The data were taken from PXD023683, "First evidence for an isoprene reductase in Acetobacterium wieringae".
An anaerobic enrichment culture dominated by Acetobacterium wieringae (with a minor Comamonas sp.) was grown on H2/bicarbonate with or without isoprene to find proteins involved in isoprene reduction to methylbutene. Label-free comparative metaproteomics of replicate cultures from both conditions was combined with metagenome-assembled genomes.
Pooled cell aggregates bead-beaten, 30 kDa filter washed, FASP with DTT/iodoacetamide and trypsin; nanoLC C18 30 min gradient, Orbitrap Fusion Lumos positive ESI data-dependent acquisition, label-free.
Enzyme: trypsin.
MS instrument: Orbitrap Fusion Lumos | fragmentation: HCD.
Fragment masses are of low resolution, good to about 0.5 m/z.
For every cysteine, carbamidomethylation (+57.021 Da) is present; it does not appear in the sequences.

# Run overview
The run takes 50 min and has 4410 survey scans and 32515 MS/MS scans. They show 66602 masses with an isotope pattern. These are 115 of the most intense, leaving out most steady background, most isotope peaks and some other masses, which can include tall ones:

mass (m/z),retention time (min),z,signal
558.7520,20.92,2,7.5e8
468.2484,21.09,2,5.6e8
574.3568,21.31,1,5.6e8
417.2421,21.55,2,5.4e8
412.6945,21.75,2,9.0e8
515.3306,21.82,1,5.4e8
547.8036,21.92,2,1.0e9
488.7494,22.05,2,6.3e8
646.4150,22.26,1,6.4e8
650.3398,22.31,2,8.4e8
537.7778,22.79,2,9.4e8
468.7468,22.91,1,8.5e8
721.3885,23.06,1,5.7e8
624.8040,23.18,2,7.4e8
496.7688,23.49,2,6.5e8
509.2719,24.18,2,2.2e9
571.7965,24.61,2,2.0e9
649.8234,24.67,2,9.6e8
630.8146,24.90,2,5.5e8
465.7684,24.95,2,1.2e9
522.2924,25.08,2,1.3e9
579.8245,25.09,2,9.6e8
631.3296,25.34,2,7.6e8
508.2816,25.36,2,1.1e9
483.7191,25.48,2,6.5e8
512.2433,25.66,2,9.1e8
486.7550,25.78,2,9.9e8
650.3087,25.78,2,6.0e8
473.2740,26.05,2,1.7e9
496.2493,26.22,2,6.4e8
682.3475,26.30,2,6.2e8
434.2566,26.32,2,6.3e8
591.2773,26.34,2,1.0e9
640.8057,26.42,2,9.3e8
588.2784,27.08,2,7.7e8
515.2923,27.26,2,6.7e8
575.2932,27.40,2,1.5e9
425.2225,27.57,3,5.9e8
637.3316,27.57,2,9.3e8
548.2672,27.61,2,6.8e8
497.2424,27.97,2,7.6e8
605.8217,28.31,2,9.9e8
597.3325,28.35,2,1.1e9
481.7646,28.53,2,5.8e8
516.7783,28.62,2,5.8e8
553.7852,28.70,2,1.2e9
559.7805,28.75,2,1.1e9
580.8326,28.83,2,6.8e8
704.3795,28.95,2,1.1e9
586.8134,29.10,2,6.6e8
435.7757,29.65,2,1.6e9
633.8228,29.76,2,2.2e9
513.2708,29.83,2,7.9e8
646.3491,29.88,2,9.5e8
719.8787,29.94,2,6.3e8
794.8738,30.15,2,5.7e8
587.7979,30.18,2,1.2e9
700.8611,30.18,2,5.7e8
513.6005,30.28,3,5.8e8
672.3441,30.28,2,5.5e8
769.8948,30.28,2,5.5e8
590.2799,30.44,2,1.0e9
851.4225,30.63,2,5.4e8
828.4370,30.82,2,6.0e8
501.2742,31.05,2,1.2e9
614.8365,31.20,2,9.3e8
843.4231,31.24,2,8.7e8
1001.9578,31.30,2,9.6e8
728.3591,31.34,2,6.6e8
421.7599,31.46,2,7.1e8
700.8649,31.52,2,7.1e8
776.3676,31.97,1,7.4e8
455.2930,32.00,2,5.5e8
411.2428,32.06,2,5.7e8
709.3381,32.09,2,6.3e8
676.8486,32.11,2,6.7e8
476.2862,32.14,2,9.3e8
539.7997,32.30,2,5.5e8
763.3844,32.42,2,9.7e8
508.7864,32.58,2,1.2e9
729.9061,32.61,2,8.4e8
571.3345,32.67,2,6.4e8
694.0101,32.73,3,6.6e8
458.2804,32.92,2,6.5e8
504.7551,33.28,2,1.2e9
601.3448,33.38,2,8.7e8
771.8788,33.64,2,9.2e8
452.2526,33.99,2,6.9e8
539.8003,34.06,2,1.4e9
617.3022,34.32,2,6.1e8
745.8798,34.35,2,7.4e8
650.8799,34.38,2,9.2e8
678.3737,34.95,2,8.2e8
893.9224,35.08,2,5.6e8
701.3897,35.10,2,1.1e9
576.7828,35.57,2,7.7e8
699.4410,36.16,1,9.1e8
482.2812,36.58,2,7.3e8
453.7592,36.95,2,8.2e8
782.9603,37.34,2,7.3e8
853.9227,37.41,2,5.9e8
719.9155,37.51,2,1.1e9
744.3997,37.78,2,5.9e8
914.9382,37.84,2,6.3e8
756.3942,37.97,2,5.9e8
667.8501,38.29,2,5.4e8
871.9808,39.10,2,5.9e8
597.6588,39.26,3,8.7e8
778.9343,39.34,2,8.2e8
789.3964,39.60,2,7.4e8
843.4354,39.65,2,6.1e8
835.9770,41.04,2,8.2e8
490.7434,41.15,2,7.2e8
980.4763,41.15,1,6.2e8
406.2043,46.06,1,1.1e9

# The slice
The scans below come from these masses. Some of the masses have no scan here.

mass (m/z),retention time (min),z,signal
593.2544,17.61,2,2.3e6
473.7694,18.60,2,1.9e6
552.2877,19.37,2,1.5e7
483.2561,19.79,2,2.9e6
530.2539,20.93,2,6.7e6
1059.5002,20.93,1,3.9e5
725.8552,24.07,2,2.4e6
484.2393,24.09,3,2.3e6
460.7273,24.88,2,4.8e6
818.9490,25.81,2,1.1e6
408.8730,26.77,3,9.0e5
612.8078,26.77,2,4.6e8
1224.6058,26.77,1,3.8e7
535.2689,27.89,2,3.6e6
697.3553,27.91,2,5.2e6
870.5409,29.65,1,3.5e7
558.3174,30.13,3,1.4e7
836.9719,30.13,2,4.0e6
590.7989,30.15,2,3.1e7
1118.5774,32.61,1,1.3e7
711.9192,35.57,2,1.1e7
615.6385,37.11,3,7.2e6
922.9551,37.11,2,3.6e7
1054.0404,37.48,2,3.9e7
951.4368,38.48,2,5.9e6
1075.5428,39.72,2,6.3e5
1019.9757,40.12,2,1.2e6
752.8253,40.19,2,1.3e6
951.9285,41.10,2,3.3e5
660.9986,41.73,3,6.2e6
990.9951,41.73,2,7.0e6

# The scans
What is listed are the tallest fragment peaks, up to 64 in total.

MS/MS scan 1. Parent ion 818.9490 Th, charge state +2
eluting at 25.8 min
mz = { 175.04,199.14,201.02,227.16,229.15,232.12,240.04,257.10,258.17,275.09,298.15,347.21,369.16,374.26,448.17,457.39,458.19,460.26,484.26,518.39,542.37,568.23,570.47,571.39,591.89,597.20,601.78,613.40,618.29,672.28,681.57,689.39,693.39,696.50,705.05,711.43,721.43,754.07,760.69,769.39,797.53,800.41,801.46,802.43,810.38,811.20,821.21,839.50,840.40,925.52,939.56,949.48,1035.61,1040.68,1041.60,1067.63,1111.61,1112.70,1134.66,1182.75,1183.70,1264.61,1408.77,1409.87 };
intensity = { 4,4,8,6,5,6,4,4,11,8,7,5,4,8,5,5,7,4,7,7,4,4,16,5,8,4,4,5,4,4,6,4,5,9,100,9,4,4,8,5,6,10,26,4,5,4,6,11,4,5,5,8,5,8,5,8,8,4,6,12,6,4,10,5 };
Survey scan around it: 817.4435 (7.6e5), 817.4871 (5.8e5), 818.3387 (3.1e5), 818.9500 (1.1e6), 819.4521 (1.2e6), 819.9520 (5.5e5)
ID: VEPEAADKVQPVVQK (confident, 99%)
Fragment matches:
275.09	y2+
374.26	y3+
570.47	y5+
797.53	y7+
1040.68	y9+
1111.61	y10+
1182.75	y11+
591.89	y11++
1408.77	y13+
705.05	y13++
229.15	b2+
597.20	b6+
939.56	b9+
1067.63	b10+
258.17	y2-NH3+
298.15	a3+
571.39	y5+ iso1
1041.60	y9+ iso1
1112.70	y10+ iso1
1183.70	y11+ iso1
1409.87	y13+ iso1

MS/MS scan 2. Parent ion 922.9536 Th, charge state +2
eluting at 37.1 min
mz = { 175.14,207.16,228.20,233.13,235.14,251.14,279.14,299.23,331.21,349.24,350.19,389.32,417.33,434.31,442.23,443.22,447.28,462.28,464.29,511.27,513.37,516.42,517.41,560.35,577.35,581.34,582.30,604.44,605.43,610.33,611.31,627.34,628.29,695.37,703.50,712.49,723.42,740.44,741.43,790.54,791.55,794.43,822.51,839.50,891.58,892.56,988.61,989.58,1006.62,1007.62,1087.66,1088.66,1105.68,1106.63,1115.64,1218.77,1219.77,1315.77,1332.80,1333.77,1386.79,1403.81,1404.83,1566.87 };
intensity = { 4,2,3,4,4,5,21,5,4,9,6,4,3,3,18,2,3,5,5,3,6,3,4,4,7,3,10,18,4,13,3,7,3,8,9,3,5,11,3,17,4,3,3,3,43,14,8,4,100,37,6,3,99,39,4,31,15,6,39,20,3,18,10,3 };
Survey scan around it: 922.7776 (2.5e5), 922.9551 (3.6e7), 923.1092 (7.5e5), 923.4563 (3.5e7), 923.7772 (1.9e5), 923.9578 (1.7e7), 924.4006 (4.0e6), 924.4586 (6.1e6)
ID: YDYANLVDTSVSQTLR (confident, 99%)
Fragment matches:
175.14	y1+
389.32	y3+
517.41	y4+
604.44	y5+
703.50	y6+
790.54	y7+
891.58	y8+
1006.62	y9+
1105.68	y10+
1218.77	y11+
1332.80	y12+
1403.81	y13+
1566.87	y14+
279.14	b2+
442.23	b3+
513.37	b4+
627.34	b5+
740.44	b6+
839.50	b7+
988.61	y9-H2O+
1087.66	y10-H2O+
1315.77	y12-NH3+
1386.79	y13-NH3+
610.33	b5-NH3+
723.42	b6-NH3+
822.51	b7-NH3+
251.14	a2+
712.49	a6+
443.22	b3+ iso1
605.43	y5+ iso1
611.31	b5-NH3+ iso1
628.29	b5+ iso1
741.43	b6+ iso1
791.55	y7+ iso1
892.56	y8+ iso1
1007.62	y9+ iso1
1106.63	y10+ iso1
1219.77	y11+ iso1
1333.77	y12+ iso1
1404.83	y13+ iso1

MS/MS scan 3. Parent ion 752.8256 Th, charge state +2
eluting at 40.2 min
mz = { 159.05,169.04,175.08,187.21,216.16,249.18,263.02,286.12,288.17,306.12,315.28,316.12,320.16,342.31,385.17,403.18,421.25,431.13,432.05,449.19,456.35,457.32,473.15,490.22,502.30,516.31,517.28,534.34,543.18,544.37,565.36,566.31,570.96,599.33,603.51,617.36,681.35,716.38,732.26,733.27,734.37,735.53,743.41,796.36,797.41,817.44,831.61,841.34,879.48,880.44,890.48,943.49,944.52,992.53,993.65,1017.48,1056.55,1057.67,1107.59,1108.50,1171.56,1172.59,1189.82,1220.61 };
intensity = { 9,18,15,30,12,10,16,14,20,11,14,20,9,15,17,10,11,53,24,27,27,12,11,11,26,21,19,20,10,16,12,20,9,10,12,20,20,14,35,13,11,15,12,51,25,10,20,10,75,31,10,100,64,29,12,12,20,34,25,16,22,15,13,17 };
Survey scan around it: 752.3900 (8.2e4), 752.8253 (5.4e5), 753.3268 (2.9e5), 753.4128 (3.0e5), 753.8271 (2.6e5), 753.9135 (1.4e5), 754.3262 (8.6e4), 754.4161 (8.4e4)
ID: EGFDLFDDM(ox)IMR (fairly confident, 95%); alternatively EGFDLFDDMIM(ox)R (doubtful, 5%)
The site of the modification is ambiguous.
Fragment matches for the leading candidate:
175.08	y1+
566.31	y4+
681.35	y5+
796.36	y6+
943.49	y7+
1056.55	y8+
1171.56	y9+
187.21	b2+
449.19	b4+
288.17	y2-H2O+
169.04	b2-H2O+
316.12	b3-H2O+
431.13	b4-H2O+
544.37	b5-H2O+
159.05	a2+
421.25	a4+
534.34	a5+
306.12	y2+ or a3+
797.41	y6+ iso1
944.52	y7+ iso1
1172.59	y9+ iso1

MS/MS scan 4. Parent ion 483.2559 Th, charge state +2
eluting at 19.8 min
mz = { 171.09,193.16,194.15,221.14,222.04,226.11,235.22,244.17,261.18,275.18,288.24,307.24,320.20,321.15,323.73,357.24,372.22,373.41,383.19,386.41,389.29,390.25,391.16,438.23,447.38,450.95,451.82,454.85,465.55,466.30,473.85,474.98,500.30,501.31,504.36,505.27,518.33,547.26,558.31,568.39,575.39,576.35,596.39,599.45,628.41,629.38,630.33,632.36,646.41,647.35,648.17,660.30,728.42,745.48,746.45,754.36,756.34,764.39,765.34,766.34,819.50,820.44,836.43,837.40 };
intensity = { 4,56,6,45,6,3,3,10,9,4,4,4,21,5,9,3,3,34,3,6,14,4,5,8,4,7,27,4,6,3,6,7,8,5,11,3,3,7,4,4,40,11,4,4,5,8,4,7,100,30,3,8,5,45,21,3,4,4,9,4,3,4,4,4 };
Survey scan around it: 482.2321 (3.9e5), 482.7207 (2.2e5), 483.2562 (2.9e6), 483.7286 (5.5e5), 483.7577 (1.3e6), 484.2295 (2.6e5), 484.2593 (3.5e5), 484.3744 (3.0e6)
ID: GYVAADKNK (confident, 99%)
Fragment matches:
261.18	y2+
389.29	y3+
504.36	y4+
575.39	y5+
646.41	y6+
323.73	y6++
745.48	y7+
373.41	y7++
221.14	b2+
320.20	b3+
391.16	b4+
819.50	b8+
244.17	y2-NH3+
372.22	y3-NH3+
558.31	y5-NH3+
628.41	y6-H2O+
629.38	y6-NH3+
728.42	y7-NH3+
193.16	a2+
390.25	y3+ iso1
505.27	y4+ iso1
576.35	y5+ iso1
630.33	y6-NH3+ iso1
647.35	y6+ iso1
746.45	y7+ iso1

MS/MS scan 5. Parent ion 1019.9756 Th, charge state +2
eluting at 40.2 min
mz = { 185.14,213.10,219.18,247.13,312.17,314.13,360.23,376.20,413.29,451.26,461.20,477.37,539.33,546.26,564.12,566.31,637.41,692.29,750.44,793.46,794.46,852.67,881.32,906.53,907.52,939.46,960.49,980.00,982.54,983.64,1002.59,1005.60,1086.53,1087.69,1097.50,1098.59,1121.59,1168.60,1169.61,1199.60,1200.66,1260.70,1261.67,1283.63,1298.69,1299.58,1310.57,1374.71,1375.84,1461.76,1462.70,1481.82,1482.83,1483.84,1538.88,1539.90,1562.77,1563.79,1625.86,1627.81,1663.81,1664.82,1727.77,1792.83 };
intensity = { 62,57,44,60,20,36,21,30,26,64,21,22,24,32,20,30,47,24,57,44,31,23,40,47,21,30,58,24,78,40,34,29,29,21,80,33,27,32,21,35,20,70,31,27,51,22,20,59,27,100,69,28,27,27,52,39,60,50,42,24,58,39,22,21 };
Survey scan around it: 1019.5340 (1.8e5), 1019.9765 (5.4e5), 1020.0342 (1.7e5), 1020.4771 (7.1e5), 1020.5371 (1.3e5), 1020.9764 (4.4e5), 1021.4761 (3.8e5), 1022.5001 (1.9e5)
ID: VFETTSNYDTMIADYLR (confident, 99%)
Fragment matches:
451.26	y3+
566.31	y4+
637.41	y5+
750.44	y6+
982.54	y8+
1097.50	y9+
1260.70	y10+
1374.71	y11+
1461.76	y12+
1562.77	y13+
1663.81	y14+
1792.83	y15+
247.13	b2+
376.20	b3+
477.37	b4+
219.18	a2+
983.64	y8+ iso1
1098.59	y9+ iso1
1261.67	y10+ iso1
1375.84	y11+ iso1
1462.70	y12+ iso1
1563.79	y13+ iso1
1664.82	y14+ iso1

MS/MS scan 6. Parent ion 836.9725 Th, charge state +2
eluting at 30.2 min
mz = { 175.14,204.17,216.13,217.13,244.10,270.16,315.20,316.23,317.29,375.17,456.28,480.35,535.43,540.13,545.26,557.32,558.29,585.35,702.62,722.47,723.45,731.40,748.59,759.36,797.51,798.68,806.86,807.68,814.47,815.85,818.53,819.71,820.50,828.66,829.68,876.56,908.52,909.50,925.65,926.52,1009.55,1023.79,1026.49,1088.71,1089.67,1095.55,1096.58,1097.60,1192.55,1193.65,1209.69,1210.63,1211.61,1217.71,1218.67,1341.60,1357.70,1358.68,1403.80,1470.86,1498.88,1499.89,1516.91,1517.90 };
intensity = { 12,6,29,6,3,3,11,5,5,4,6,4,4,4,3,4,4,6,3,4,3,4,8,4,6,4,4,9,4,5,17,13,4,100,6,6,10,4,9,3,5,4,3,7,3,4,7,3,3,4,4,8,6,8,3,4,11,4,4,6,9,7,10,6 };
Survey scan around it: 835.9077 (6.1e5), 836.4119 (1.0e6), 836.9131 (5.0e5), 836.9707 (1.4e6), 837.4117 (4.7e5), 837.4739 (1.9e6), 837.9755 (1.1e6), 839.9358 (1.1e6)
ID: RLGEELVKPIYAER (confident, 99%)
Fragment matches:
175.14	y1+
375.17	y3+
748.59	y6+
876.56	y7+
1088.71	y9+
1217.71	y10+
1403.80	y12+
702.62	y12++
1516.91	y13+
270.16	b2+
456.28	b4+
585.35	b5+
797.51	b7+
925.65	b8+
1498.88	b13+
731.40	y6-NH3+
908.52	b8-NH3+
557.32	a5+
1470.86	a13+
798.68	b7+ iso1
909.50	b8-NH3+ iso1
926.52	b8+ iso1
1089.67	y9+ iso1
1218.67	y10+ iso1
1517.90	y13+ iso1

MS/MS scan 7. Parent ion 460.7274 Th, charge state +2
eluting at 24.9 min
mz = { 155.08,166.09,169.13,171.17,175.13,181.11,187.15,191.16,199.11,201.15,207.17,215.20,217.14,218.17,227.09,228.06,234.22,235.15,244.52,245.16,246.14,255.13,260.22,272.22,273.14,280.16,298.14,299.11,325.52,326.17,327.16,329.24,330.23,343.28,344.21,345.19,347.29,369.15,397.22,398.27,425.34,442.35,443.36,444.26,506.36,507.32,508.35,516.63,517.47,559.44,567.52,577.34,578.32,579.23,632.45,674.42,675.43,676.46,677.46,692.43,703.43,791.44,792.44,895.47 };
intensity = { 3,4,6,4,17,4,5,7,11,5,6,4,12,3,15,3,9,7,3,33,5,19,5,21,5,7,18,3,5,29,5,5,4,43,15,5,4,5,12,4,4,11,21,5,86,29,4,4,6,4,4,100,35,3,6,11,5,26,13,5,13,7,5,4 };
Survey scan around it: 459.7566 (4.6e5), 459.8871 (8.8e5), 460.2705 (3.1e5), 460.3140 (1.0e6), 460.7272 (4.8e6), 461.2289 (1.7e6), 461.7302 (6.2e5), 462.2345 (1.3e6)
ID: EDVAYAPR (confident, 99%)
Fragment matches:
175.13	y1+
272.22	y2+
343.28	y3+
506.36	y4+
577.34	y5+
676.46	y6+
791.44	y7+
245.16	b2+
344.21	b3+
255.13	y2-NH3+
227.09	b2-H2O+
326.17	b3-H2O+
397.22	b4-H2O+
217.14	a2+
398.27	b4-H2O+ iso1
507.32	y4+ iso1
677.46	y6+ iso1

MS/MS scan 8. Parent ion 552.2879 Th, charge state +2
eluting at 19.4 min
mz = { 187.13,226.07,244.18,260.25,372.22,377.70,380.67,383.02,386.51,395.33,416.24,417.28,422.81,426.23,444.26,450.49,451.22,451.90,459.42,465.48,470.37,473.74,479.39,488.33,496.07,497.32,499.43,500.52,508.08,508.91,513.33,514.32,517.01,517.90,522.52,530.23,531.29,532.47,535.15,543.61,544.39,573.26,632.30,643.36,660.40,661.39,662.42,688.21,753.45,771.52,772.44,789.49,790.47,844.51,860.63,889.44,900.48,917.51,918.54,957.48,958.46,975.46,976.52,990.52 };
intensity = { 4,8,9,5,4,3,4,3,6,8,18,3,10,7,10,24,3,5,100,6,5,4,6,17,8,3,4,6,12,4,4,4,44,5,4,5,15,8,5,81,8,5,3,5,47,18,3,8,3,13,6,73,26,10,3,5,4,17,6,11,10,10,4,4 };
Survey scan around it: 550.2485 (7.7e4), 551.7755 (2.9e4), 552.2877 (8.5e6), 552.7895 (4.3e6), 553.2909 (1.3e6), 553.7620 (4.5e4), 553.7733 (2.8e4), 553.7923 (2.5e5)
ID: ADKEEDRIK (confident, 99%)
Fragment matches:
260.25	y2+
416.24	y3+
531.29	y4+
660.40	y5+
789.49	y6+
395.33	y6++
917.51	y7+
459.42	y7++
517.01	y8++
187.13	b2+
444.26	b4+
573.26	b5+
688.21	b6+
844.51	b7+
422.81	b7++
957.48	b8+
513.33	y4-H2O+
643.36	y5-NH3+
771.52	y6-H2O+
900.48	y7-NH3+
450.49	y7-H2O++
426.23	b4-H2O+
543.61	parent-H2O++
417.28	y3+ iso1
661.39	y5+ iso1
790.47	y6+ iso1
918.54	y7+ iso1

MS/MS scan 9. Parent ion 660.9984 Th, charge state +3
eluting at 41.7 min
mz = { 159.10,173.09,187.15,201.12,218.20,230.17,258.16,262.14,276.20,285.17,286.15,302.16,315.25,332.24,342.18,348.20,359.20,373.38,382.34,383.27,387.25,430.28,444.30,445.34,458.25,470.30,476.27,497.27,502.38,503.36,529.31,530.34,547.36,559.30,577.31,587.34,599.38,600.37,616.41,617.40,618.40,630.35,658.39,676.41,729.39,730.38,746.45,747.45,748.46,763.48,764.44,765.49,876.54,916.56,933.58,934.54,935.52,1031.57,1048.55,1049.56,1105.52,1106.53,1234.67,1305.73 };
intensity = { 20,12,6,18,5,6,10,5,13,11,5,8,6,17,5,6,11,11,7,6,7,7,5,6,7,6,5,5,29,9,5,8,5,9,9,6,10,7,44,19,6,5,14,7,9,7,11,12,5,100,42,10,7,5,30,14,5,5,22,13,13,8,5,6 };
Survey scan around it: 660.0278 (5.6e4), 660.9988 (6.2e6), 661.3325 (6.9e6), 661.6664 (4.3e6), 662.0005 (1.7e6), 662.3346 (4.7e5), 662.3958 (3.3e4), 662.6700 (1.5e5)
ID: AEFQTVAWDGIFNGLNAK (confident, 99%)
Fragment matches:
218.20	y2+
332.24	y3+
445.34	y4+
502.38	y5+
616.41	y6+
763.48	y7+
382.34	y7++
876.54	y8+
1234.67	y11+
1305.73	y12+
201.12	b2+
348.20	b3+
476.27	b4+
577.31	b5+
676.41	b6+
747.45	b7+
1105.52	b10+
315.25	y3-NH3+
599.38	y6-NH3+
746.45	y7-NH3+
559.30	b5-H2O+
658.39	b6-H2O+
729.39	b7-H2O+
173.09	a2+
933.58	y9+ or b8+
1048.55	b9+ or y10+
159.10	immonium W
503.36	y5+ iso1
617.40	y6+ iso1
748.46	b7+ iso1
764.44	y7+ iso1
1106.53	b10+ iso1

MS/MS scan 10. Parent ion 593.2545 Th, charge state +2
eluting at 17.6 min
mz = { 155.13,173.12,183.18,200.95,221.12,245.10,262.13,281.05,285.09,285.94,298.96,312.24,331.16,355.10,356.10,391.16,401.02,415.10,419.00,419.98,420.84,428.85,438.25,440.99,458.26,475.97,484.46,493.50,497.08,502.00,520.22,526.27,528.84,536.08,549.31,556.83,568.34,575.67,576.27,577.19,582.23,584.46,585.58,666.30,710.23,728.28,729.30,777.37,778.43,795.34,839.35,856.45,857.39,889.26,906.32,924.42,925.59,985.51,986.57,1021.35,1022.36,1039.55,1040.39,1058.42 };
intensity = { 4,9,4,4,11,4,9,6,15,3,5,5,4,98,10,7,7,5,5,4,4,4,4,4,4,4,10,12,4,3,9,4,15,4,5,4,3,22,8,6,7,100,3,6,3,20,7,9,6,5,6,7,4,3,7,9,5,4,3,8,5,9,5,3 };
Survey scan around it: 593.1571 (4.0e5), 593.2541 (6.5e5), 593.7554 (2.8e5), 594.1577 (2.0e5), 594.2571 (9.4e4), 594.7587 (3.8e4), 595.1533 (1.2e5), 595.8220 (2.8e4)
ID: EAEQHAEEDK (confident, 99%)
Fragment matches:
262.13	y2+
391.16	y3+
520.22	y4+
728.28	y6+
856.45	y7+
985.51	y8+
493.50	y8++
528.84	y9++
458.26	b4+
666.30	b6+
795.34	b7+
924.42	b8+
1039.55	b9+
245.10	y2-NH3+
710.23	y6-H2O+
839.35	y7-NH3+
183.18	b2-H2O+
312.24	b3-H2O+
777.37	b7-H2O+
906.32	b8-H2O+
1021.35	b9-H2O+
173.12	a2+
584.46	parent-H2O++
729.30	y6+ iso1
857.39	y7+ iso1
925.59	b8+ iso1
986.57	y8+ iso1
1040.39	b9+ iso1

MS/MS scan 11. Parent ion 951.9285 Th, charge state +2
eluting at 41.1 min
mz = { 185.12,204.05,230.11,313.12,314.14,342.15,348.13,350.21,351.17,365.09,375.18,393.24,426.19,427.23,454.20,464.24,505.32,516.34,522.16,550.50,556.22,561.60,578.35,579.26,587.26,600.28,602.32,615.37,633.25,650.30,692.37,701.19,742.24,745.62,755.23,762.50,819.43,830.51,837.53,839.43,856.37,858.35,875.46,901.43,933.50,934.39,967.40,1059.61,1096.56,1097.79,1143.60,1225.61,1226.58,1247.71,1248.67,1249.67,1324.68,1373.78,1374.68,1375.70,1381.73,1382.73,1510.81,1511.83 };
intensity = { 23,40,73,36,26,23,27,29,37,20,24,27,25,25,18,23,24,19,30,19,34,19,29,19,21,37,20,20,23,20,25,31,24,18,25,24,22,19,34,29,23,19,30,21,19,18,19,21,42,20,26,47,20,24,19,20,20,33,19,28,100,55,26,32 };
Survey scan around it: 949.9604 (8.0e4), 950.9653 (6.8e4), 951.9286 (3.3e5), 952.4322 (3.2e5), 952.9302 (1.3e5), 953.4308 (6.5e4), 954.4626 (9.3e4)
ID: NN(deam)YEGVEEQFNNLFGK (leaning, 65%); alternatively N(deam)NYEGVEEQFNNLFGK (doubtful, 30%)
The site of the modification is ambiguous.
Fragment matches for the leading candidate:
204.05	y2+
351.17	y3+
464.24	y4+
578.35	y5+
692.37	y6+
839.43	y7+
967.40	y8+
1096.56	y9+
1225.61	y10+
1324.68	y11+
1381.73	y12+
1510.81	y13+
837.53	y14++
230.11	b2+
393.24	b3+
522.16	b4+
579.26	b5+
375.18	b3-H2O+
505.32	b4-NH3+
365.09	a3+
650.30	a6+
1226.58	y10+ iso1
1382.73	y12+ iso1

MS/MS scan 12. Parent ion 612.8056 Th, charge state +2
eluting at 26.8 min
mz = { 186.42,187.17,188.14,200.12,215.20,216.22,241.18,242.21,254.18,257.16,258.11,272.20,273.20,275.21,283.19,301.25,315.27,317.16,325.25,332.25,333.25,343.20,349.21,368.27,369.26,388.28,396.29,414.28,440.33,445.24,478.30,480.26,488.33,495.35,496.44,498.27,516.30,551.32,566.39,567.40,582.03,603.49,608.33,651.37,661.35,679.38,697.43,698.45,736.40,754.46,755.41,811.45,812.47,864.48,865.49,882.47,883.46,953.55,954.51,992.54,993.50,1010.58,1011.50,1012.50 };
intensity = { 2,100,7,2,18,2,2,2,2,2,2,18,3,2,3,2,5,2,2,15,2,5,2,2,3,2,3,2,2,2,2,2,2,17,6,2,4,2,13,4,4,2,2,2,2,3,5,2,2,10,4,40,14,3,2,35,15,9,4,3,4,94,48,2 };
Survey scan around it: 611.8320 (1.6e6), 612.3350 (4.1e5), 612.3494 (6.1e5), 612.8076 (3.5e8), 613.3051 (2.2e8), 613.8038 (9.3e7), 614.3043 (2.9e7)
ID: TIGAAGGMAYGQK (confident, 99%)
Fragment matches:
275.21	y2+
332.25	y3+
495.35	y4+
566.39	y5+
697.43	y6+
754.46	y7+
811.45	y8+
882.47	y9+
953.55	y10+
1010.58	y11+
215.20	b2+
272.20	b3+
343.20	b4+
414.28	b5+
257.16	y2-H2O+
679.38	y6-H2O+
736.40	y7-H2O+
864.48	y9-H2O+
992.54	y11-H2O+
993.50	y11-NH3+
325.25	b4-H2O+
396.29	b5-H2O+
187.17	a2+
496.44	y4+ iso1
567.40	y5+ iso1
698.45	y6+ iso1
755.41	y7+ iso1
812.47	y8+ iso1
883.46	y9+ iso1
954.51	y10+ iso1
1011.50	y11+ iso1

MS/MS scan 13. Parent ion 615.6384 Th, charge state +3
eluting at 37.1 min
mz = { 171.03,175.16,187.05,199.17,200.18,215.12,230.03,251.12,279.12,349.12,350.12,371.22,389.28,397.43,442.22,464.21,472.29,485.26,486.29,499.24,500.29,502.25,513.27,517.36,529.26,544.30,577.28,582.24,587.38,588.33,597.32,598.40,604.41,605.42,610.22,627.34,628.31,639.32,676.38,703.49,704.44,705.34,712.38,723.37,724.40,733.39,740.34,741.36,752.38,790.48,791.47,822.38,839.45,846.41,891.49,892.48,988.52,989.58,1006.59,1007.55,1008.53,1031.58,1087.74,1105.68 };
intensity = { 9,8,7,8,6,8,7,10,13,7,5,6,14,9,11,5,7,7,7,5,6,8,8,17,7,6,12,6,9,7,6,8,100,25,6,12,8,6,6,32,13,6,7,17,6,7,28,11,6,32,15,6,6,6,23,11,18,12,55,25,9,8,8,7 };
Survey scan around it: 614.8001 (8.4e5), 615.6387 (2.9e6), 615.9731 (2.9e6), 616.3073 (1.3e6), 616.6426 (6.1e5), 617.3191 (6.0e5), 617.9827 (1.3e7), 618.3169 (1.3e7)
The same neutral mass as scan 2, in a different charge state and at about the same time. Recurring here: that scan's y3+, y4+, y5+, y6+, y7+, y8+, y9+ and y10+.
ID: YDYANLVDTSVSQTLR (confident, 99%)
Fragment matches:
175.16	y1+
389.28	y3+
517.36	y4+
604.41	y5+
703.49	y6+
790.48	y7+
891.49	y8+
1006.59	y9+
1105.68	y10+
279.12	b2+
442.22	b3+
513.27	b4+
627.34	b5+
740.34	b6+
839.45	b7+
500.29	y4-NH3+
587.38	y5-NH3+
988.52	y9-H2O+
544.30	y10-H2O++
723.37	b6-NH3+
822.38	b7-NH3+
251.12	a2+
485.26	a4+
712.38	a6+
605.42	y5+ iso1
704.44	y6+ iso1
724.40	b6-NH3+ iso1
741.36	b6+ iso1
791.47	y7+ iso1
892.48	y8+ iso1
989.58	y9-H2O+ iso1
1007.55	y9+ iso1

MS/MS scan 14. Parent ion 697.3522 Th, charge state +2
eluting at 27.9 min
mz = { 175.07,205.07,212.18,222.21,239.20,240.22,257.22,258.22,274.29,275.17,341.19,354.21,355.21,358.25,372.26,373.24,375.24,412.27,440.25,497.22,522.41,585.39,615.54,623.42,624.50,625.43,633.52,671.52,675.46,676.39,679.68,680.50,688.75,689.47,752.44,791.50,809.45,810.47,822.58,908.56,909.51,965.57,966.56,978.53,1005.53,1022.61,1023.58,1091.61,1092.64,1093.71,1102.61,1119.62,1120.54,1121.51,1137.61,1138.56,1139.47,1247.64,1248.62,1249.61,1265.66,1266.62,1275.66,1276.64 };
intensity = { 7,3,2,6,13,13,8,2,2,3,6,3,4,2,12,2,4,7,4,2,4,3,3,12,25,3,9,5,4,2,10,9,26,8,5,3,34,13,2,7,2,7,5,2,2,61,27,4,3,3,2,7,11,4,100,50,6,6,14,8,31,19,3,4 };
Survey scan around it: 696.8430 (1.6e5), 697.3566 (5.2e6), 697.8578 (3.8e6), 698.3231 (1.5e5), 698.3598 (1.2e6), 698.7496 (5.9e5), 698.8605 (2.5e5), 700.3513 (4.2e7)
ID: unassigned

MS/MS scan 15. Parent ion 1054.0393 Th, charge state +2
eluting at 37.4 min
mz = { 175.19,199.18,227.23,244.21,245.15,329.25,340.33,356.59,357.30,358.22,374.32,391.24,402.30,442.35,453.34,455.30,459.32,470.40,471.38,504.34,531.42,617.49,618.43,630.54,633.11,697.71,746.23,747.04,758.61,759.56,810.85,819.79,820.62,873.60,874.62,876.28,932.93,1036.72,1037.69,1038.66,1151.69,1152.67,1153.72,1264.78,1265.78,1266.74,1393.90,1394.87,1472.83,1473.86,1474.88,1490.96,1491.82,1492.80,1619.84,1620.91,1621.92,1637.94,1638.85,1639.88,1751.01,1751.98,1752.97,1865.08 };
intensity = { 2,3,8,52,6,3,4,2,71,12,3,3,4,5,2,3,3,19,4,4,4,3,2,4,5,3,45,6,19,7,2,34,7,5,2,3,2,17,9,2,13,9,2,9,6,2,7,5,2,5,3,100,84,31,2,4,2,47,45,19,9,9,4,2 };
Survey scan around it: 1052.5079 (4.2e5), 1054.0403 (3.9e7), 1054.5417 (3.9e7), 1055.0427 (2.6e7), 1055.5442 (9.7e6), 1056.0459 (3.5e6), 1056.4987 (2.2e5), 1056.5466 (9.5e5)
ID: DQLIFPEIDYDKVEQVR (confident, 99%)
Fragment matches:
175.19	y1+
402.30	y3+
531.42	y4+
630.54	y5+
758.61	y6+
873.60	y7+
1036.72	y8+
1151.69	y9+
1264.78	y10+
633.11	y10++
1393.90	y11+
1490.96	y12+
746.23	y12++
1637.94	y13+
819.79	y13++
1751.01	y14+
876.28	y14++
244.21	b2+
357.30	b3+
470.40	b4+
617.49	b5+
1472.83	y12-H2O+
1473.86	y12-NH3+
1619.84	y13-H2O+
1620.91	y13-NH3+
227.23	b2-NH3+
340.33	b3-NH3+
453.34	b4-NH3+
329.25	a3+
442.35	a4+
358.22	b3+ iso1
471.38	b4+ iso1
759.56	y6+ iso1
874.62	y7+ iso1
1037.69	y8+ iso1
1152.67	y9+ iso1
1265.78	y10+ iso1
1394.87	y11+ iso1
1474.88	y12-NH3+ iso1
1491.82	y12+ iso1
1621.92	y13-NH3+ iso1
1638.85	y13+ iso1
1751.98	y14+ iso1

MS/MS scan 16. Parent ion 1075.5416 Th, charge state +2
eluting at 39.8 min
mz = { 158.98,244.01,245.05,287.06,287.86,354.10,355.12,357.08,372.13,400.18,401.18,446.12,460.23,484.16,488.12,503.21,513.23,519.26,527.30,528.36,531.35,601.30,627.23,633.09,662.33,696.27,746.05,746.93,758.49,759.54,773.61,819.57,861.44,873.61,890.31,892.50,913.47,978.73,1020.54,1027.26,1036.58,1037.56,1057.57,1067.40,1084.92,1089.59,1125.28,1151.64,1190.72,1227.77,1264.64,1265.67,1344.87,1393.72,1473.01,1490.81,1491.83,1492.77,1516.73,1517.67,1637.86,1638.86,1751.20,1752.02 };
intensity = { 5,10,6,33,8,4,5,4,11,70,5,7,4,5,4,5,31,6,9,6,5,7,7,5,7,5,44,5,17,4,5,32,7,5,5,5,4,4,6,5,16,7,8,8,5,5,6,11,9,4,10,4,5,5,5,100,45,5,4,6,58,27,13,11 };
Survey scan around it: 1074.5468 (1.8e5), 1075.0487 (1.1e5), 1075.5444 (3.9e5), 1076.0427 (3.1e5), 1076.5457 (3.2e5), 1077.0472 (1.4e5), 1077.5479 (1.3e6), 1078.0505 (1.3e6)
Against scan 15, the neutral mass is about 43.00 Da heavier. Recurring here: scan 15's y9+, y10+, y10++, y11+, y12+, y12++, y13+ and y13++. Shifted by that mass: scan 15's b2+ to 287.06, b3+ to 400.18, b4+ to 513.23.
ID: (carb)-DQLIFPEIDYDKVEQVR (fairly confident, 90%)
Fragment matches:
531.35	y4+
758.49	y6+
873.61	y7+
1036.58	y8+
1151.64	y9+
1264.64	y10+
633.09	y10++
1393.72	y11+
1490.81	y12+
746.05	y12++
1637.86	y13+
819.57	y13++
158.98	b1+
287.06	b2+
400.18	b3+
513.23	b4+
372.13	a3+
1067.40	parent-NH3++
401.18	b3+ iso1
759.54	y6+ iso1
1037.56	y8+ iso1
1265.67	y10+ iso1
1491.83	y12+ iso1
1638.86	y13+ iso1

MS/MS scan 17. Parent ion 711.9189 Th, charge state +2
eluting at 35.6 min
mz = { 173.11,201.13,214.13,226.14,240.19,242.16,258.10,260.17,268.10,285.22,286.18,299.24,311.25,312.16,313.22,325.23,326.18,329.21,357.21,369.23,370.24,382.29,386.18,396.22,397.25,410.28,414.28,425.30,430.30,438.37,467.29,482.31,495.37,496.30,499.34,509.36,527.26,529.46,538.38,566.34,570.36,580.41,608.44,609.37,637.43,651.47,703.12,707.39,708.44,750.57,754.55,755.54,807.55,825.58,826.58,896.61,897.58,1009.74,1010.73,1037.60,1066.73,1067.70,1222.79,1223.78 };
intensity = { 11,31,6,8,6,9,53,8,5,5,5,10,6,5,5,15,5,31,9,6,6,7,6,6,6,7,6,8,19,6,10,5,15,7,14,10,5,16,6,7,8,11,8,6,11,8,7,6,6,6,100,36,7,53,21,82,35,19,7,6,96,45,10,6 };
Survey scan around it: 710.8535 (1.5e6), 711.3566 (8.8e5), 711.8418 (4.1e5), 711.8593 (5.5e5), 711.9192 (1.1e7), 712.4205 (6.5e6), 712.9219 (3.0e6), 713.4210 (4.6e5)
ID: AEGVGLAAPQVGILK (confident, 99%)
Fragment matches:
260.17	y2+
430.30	y4+
529.46	y5+
754.55	y7+
825.58	y8+
896.61	y9+
1009.74	y10+
1066.73	y11+
1222.79	y13+
201.13	b2+
258.10	b3+
357.21	b4+
414.28	b5+
527.26	b6+
242.16	y2-H2O+
807.55	y8-H2O+
240.19	b3-H2O+
396.22	b5-H2O+
397.25	b5-NH3+
509.36	b6-H2O+
580.41	b7-H2O+
651.47	b8-H2O+
173.11	a2+
329.21	a4+
386.18	a5+
499.34	a6+
570.36	a7+
703.12	parent-H2O++
755.54	y7+ iso1
826.58	y8+ iso1
897.58	y9+ iso1
1010.73	y10+ iso1
1067.70	y11+ iso1
1223.78	y13+ iso1

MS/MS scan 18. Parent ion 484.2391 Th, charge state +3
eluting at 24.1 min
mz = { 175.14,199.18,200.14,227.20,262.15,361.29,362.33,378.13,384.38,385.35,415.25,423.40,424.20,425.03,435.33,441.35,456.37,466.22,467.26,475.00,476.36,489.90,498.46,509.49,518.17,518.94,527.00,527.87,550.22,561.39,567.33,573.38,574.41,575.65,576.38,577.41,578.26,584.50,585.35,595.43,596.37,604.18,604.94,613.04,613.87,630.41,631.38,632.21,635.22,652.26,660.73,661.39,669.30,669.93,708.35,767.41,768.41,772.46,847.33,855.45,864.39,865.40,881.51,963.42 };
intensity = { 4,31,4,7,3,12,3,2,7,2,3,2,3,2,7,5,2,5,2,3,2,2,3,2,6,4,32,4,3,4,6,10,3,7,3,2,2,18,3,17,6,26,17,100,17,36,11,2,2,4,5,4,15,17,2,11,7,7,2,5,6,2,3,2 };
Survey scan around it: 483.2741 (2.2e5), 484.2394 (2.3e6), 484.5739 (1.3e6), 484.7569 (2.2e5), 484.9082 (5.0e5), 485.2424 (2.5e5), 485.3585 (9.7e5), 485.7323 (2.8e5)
ID: IIGN(deam)GNNHGPDVSR (fairly confident, 90%)
Fragment matches:
175.14	y1+
262.15	y2+
361.29	y3+
476.36	y4+
573.38	y5+
630.41	y6+
767.41	y7+
881.51	y8+
441.35	y8++
498.46	y9++
527.00	y10++
584.50	y11++
613.04	y12++
669.30	y13++
227.20	b2+
456.37	b5+
595.43	b12++
199.18	a2+
362.33	y3+ iso1
574.41	y5+ iso1
631.38	y6+ iso1
768.41	y7+ iso1

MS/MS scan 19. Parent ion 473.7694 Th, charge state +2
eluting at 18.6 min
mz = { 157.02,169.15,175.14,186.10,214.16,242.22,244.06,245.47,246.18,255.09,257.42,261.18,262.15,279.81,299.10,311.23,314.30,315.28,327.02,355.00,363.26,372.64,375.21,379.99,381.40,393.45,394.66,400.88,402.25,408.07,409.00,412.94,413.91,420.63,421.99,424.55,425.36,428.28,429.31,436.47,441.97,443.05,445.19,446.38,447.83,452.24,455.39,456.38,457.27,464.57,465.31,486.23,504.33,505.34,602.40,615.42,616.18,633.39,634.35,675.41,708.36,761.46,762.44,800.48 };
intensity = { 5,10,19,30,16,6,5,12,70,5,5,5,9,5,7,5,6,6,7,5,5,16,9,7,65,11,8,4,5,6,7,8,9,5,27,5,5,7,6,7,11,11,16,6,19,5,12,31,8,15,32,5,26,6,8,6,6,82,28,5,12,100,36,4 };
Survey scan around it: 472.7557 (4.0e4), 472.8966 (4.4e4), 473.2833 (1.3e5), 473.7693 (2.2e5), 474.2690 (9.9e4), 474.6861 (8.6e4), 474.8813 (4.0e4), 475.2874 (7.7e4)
ID: GKKEELSR (confident, 99%)
Fragment matches:
175.14	y1+
262.15	y2+
375.21	y3+
504.33	y4+
633.39	y5+
761.46	y6+
381.40	y6++
445.19	y7++
186.10	b2+
314.30	b3+
486.23	y4-H2O+
615.42	y5-H2O+
169.15	b2-NH3+
505.34	y4+ iso1
634.35	y5+ iso1
762.44	y6+ iso1

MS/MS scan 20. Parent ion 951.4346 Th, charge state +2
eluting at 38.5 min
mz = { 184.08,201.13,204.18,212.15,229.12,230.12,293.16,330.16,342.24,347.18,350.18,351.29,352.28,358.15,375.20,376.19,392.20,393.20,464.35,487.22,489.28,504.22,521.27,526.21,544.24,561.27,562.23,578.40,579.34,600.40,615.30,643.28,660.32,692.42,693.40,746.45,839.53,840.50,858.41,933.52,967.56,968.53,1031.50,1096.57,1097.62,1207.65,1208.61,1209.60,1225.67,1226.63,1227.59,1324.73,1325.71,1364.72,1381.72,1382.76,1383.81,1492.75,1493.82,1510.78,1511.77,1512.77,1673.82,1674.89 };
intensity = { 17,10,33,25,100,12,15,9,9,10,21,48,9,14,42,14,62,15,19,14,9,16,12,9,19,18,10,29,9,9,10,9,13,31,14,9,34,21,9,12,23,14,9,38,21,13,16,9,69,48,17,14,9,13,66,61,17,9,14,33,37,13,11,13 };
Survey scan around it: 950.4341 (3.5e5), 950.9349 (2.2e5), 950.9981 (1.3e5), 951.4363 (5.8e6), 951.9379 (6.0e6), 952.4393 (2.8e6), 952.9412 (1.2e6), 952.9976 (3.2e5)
ID: NNYEGVEEQFNNLFGK (confident, 99%)
Fragment matches:
204.18	y2+
351.29	y3+
464.35	y4+
578.40	y5+
692.42	y6+
839.53	y7+
967.56	y8+
1096.57	y9+
1225.67	y10+
1324.73	y11+
1381.72	y12+
1510.78	y13+
1673.82	y14+
229.12	b2+
392.20	b3+
521.27	b4+
1207.65	y10-H2O+
1208.61	y10-NH3+
1364.72	y12-NH3+
1492.75	y13-H2O+
1493.82	y13-NH3+
212.15	b2-NH3+
375.20	b3-NH3+
504.22	b4-NH3+
561.27	b5-NH3+
660.32	b6-NH3+
201.13	a2+
352.28	y3+ iso1
376.19	b3-NH3+ iso1
393.20	b3+ iso1
579.34	y5+ iso1
693.40	y6+ iso1
840.50	y7+ iso1
968.53	y8+ iso1
1097.62	y9+ iso1
1209.60	y10-NH3+ iso1
1226.63	y10+ iso1
1325.71	y11+ iso1
1382.76	y12+ iso1
1511.77	y13+ iso1
1674.89	y14+ iso1

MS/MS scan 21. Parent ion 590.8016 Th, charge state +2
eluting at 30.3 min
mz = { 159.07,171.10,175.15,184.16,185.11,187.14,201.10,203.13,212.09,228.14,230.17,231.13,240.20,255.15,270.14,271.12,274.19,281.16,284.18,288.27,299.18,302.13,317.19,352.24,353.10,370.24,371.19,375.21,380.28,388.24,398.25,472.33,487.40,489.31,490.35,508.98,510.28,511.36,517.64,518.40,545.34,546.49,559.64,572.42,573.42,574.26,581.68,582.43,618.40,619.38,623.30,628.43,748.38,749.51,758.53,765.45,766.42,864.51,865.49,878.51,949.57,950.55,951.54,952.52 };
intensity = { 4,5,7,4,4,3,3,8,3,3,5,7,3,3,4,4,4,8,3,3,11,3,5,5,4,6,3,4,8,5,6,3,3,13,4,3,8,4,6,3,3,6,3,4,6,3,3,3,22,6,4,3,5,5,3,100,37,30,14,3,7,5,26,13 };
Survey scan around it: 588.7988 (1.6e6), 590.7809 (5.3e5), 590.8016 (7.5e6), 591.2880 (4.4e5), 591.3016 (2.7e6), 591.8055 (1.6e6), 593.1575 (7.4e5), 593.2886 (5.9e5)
ID: AGTSVFENSIR (confident, 99%)
Fragment matches:
175.15	y1+
288.27	y2+
375.21	y3+
489.31	y4+
618.40	y5+
765.45	y6+
864.51	y7+
951.54	y8+
230.17	b3+
317.19	b4+
472.33	y4-NH3+
748.38	y6-NH3+
212.09	b3-H2O+
299.18	b4-H2O+
398.25	b5-H2O+
545.34	b6-H2O+
388.24	a5+
490.35	y4+ iso1
619.38	y5+ iso1
766.42	y6+ iso1
865.49	y7+ iso1
952.52	y8+ iso1

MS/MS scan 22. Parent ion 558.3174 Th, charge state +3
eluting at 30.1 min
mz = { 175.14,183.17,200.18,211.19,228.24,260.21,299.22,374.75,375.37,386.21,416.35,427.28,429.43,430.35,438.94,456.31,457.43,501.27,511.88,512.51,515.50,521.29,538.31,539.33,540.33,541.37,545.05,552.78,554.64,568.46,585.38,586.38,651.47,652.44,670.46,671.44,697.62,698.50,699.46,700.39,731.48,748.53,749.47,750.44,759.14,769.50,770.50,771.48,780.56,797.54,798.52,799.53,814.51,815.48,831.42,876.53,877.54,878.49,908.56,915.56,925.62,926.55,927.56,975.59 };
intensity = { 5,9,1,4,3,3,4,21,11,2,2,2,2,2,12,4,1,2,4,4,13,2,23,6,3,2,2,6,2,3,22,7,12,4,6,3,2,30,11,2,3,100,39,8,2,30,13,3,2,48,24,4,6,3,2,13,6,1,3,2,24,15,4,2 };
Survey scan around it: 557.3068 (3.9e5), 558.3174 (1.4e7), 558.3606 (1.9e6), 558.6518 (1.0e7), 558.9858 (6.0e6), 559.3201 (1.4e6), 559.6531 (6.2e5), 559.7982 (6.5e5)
Same neutral mass as scan 6, at another charge and at about the same time. The peaks in common include scan 6's b4+, b5+, b7+, b8+, y1+, y3+, y6+ and y7+.
ID: RLGEELVKPIYAER (confident, 99%)
Fragment matches:
175.14	y1+
375.37	y3+
538.31	y4+
651.47	y5+
748.53	y6+
374.75	y6++
876.53	y7+
438.94	y7++
975.59	y8+
456.31	b4+
585.38	b5+
698.50	b6+
797.54	b7+
925.62	b8+
511.88	b9++
731.48	y6-NH3+
908.56	b8-NH3+
299.22	a3+
670.46	a6+
769.50	a7+
457.43	b4+ iso1
539.33	y4+ iso1
586.38	b5+ iso1
652.44	y5+ iso1
699.46	b6+ iso1
749.47	y6+ iso1
798.52	b7+ iso1
877.54	y7+ iso1
926.55	b8+ iso1

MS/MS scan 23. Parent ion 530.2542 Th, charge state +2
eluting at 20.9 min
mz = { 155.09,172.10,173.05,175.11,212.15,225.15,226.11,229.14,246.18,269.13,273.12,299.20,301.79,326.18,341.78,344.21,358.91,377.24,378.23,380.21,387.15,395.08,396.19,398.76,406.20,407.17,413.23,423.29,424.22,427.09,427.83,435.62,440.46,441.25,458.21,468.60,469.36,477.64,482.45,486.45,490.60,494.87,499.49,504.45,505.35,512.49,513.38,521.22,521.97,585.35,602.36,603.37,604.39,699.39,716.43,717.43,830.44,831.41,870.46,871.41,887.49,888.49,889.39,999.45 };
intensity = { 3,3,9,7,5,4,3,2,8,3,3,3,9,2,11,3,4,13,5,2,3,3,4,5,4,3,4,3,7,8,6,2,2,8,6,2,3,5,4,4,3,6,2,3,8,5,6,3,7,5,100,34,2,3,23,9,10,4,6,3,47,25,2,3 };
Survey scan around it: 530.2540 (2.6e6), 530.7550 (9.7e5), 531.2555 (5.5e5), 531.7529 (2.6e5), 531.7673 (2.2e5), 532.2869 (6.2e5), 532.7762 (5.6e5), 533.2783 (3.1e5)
ID: ATGNNPQMAR (confident, 99%)
Fragment matches:
175.11	y1+
246.18	y2+
377.24	y3+
505.35	y4+
602.36	y5+
301.79	y5++
716.43	y6+
830.44	y7+
887.49	y8+
173.05	b2+
344.21	b4+
458.21	b5+
229.14	y2-NH3+
585.35	y5-NH3+
699.39	y6-NH3+
870.46	y8-NH3+
155.09	b2-H2O+
212.15	b3-H2O+
326.18	b4-H2O+
441.25	b5-NH3+
603.37	y5+ iso1
717.43	y6+ iso1
831.41	y7+ iso1
871.41	y8-NH3+ iso1
888.49	y8+ iso1

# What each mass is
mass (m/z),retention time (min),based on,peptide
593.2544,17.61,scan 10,EAEQHAEEDK
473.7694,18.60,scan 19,GKKEELSR
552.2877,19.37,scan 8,ADKEEDRIK
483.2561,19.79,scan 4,GYVAADKNK
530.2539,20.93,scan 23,ATGNNPQMAR
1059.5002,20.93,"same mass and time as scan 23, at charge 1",ATGNNPQMAR
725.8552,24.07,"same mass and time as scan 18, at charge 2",IIGN(deam)GNNHGPDVSR
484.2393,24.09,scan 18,IIGN(deam)GNNHGPDVSR
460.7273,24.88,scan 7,EDVAYAPR
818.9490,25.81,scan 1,VEPEAADKVQPVVQK
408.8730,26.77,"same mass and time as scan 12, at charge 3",TIGAAGGMAYGQK
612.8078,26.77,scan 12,TIGAAGGMAYGQK
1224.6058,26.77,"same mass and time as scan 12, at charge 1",TIGAAGGMAYGQK
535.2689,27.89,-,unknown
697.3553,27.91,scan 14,unknown
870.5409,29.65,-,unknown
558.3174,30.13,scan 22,RLGEELVKPIYAER
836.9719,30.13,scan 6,RLGEELVKPIYAER
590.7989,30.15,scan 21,AGTSVFENSIR
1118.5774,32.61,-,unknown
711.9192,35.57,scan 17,AEGVGLAAPQVGILK
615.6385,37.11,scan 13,YDYANLVDTSVSQTLR
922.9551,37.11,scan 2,YDYANLVDTSVSQTLR
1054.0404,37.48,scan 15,DQLIFPEIDYDKVEQVR
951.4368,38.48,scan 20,NNYEGVEEQFNNLFGK
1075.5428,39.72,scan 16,(carb)-DQLIFPEIDYDKVEQVR
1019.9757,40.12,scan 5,VFETTSNYDTMIADYLR
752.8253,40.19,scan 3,EGFDLFDDM(ox)IMR (site uncertain)
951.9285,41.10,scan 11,NN(deam)YEGVEEQFNNLFGK (site uncertain)
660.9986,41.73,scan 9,AEFQTVAWDGIFNGLNAK
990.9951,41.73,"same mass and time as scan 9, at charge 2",AEFQTVAWDGIFNGLNAK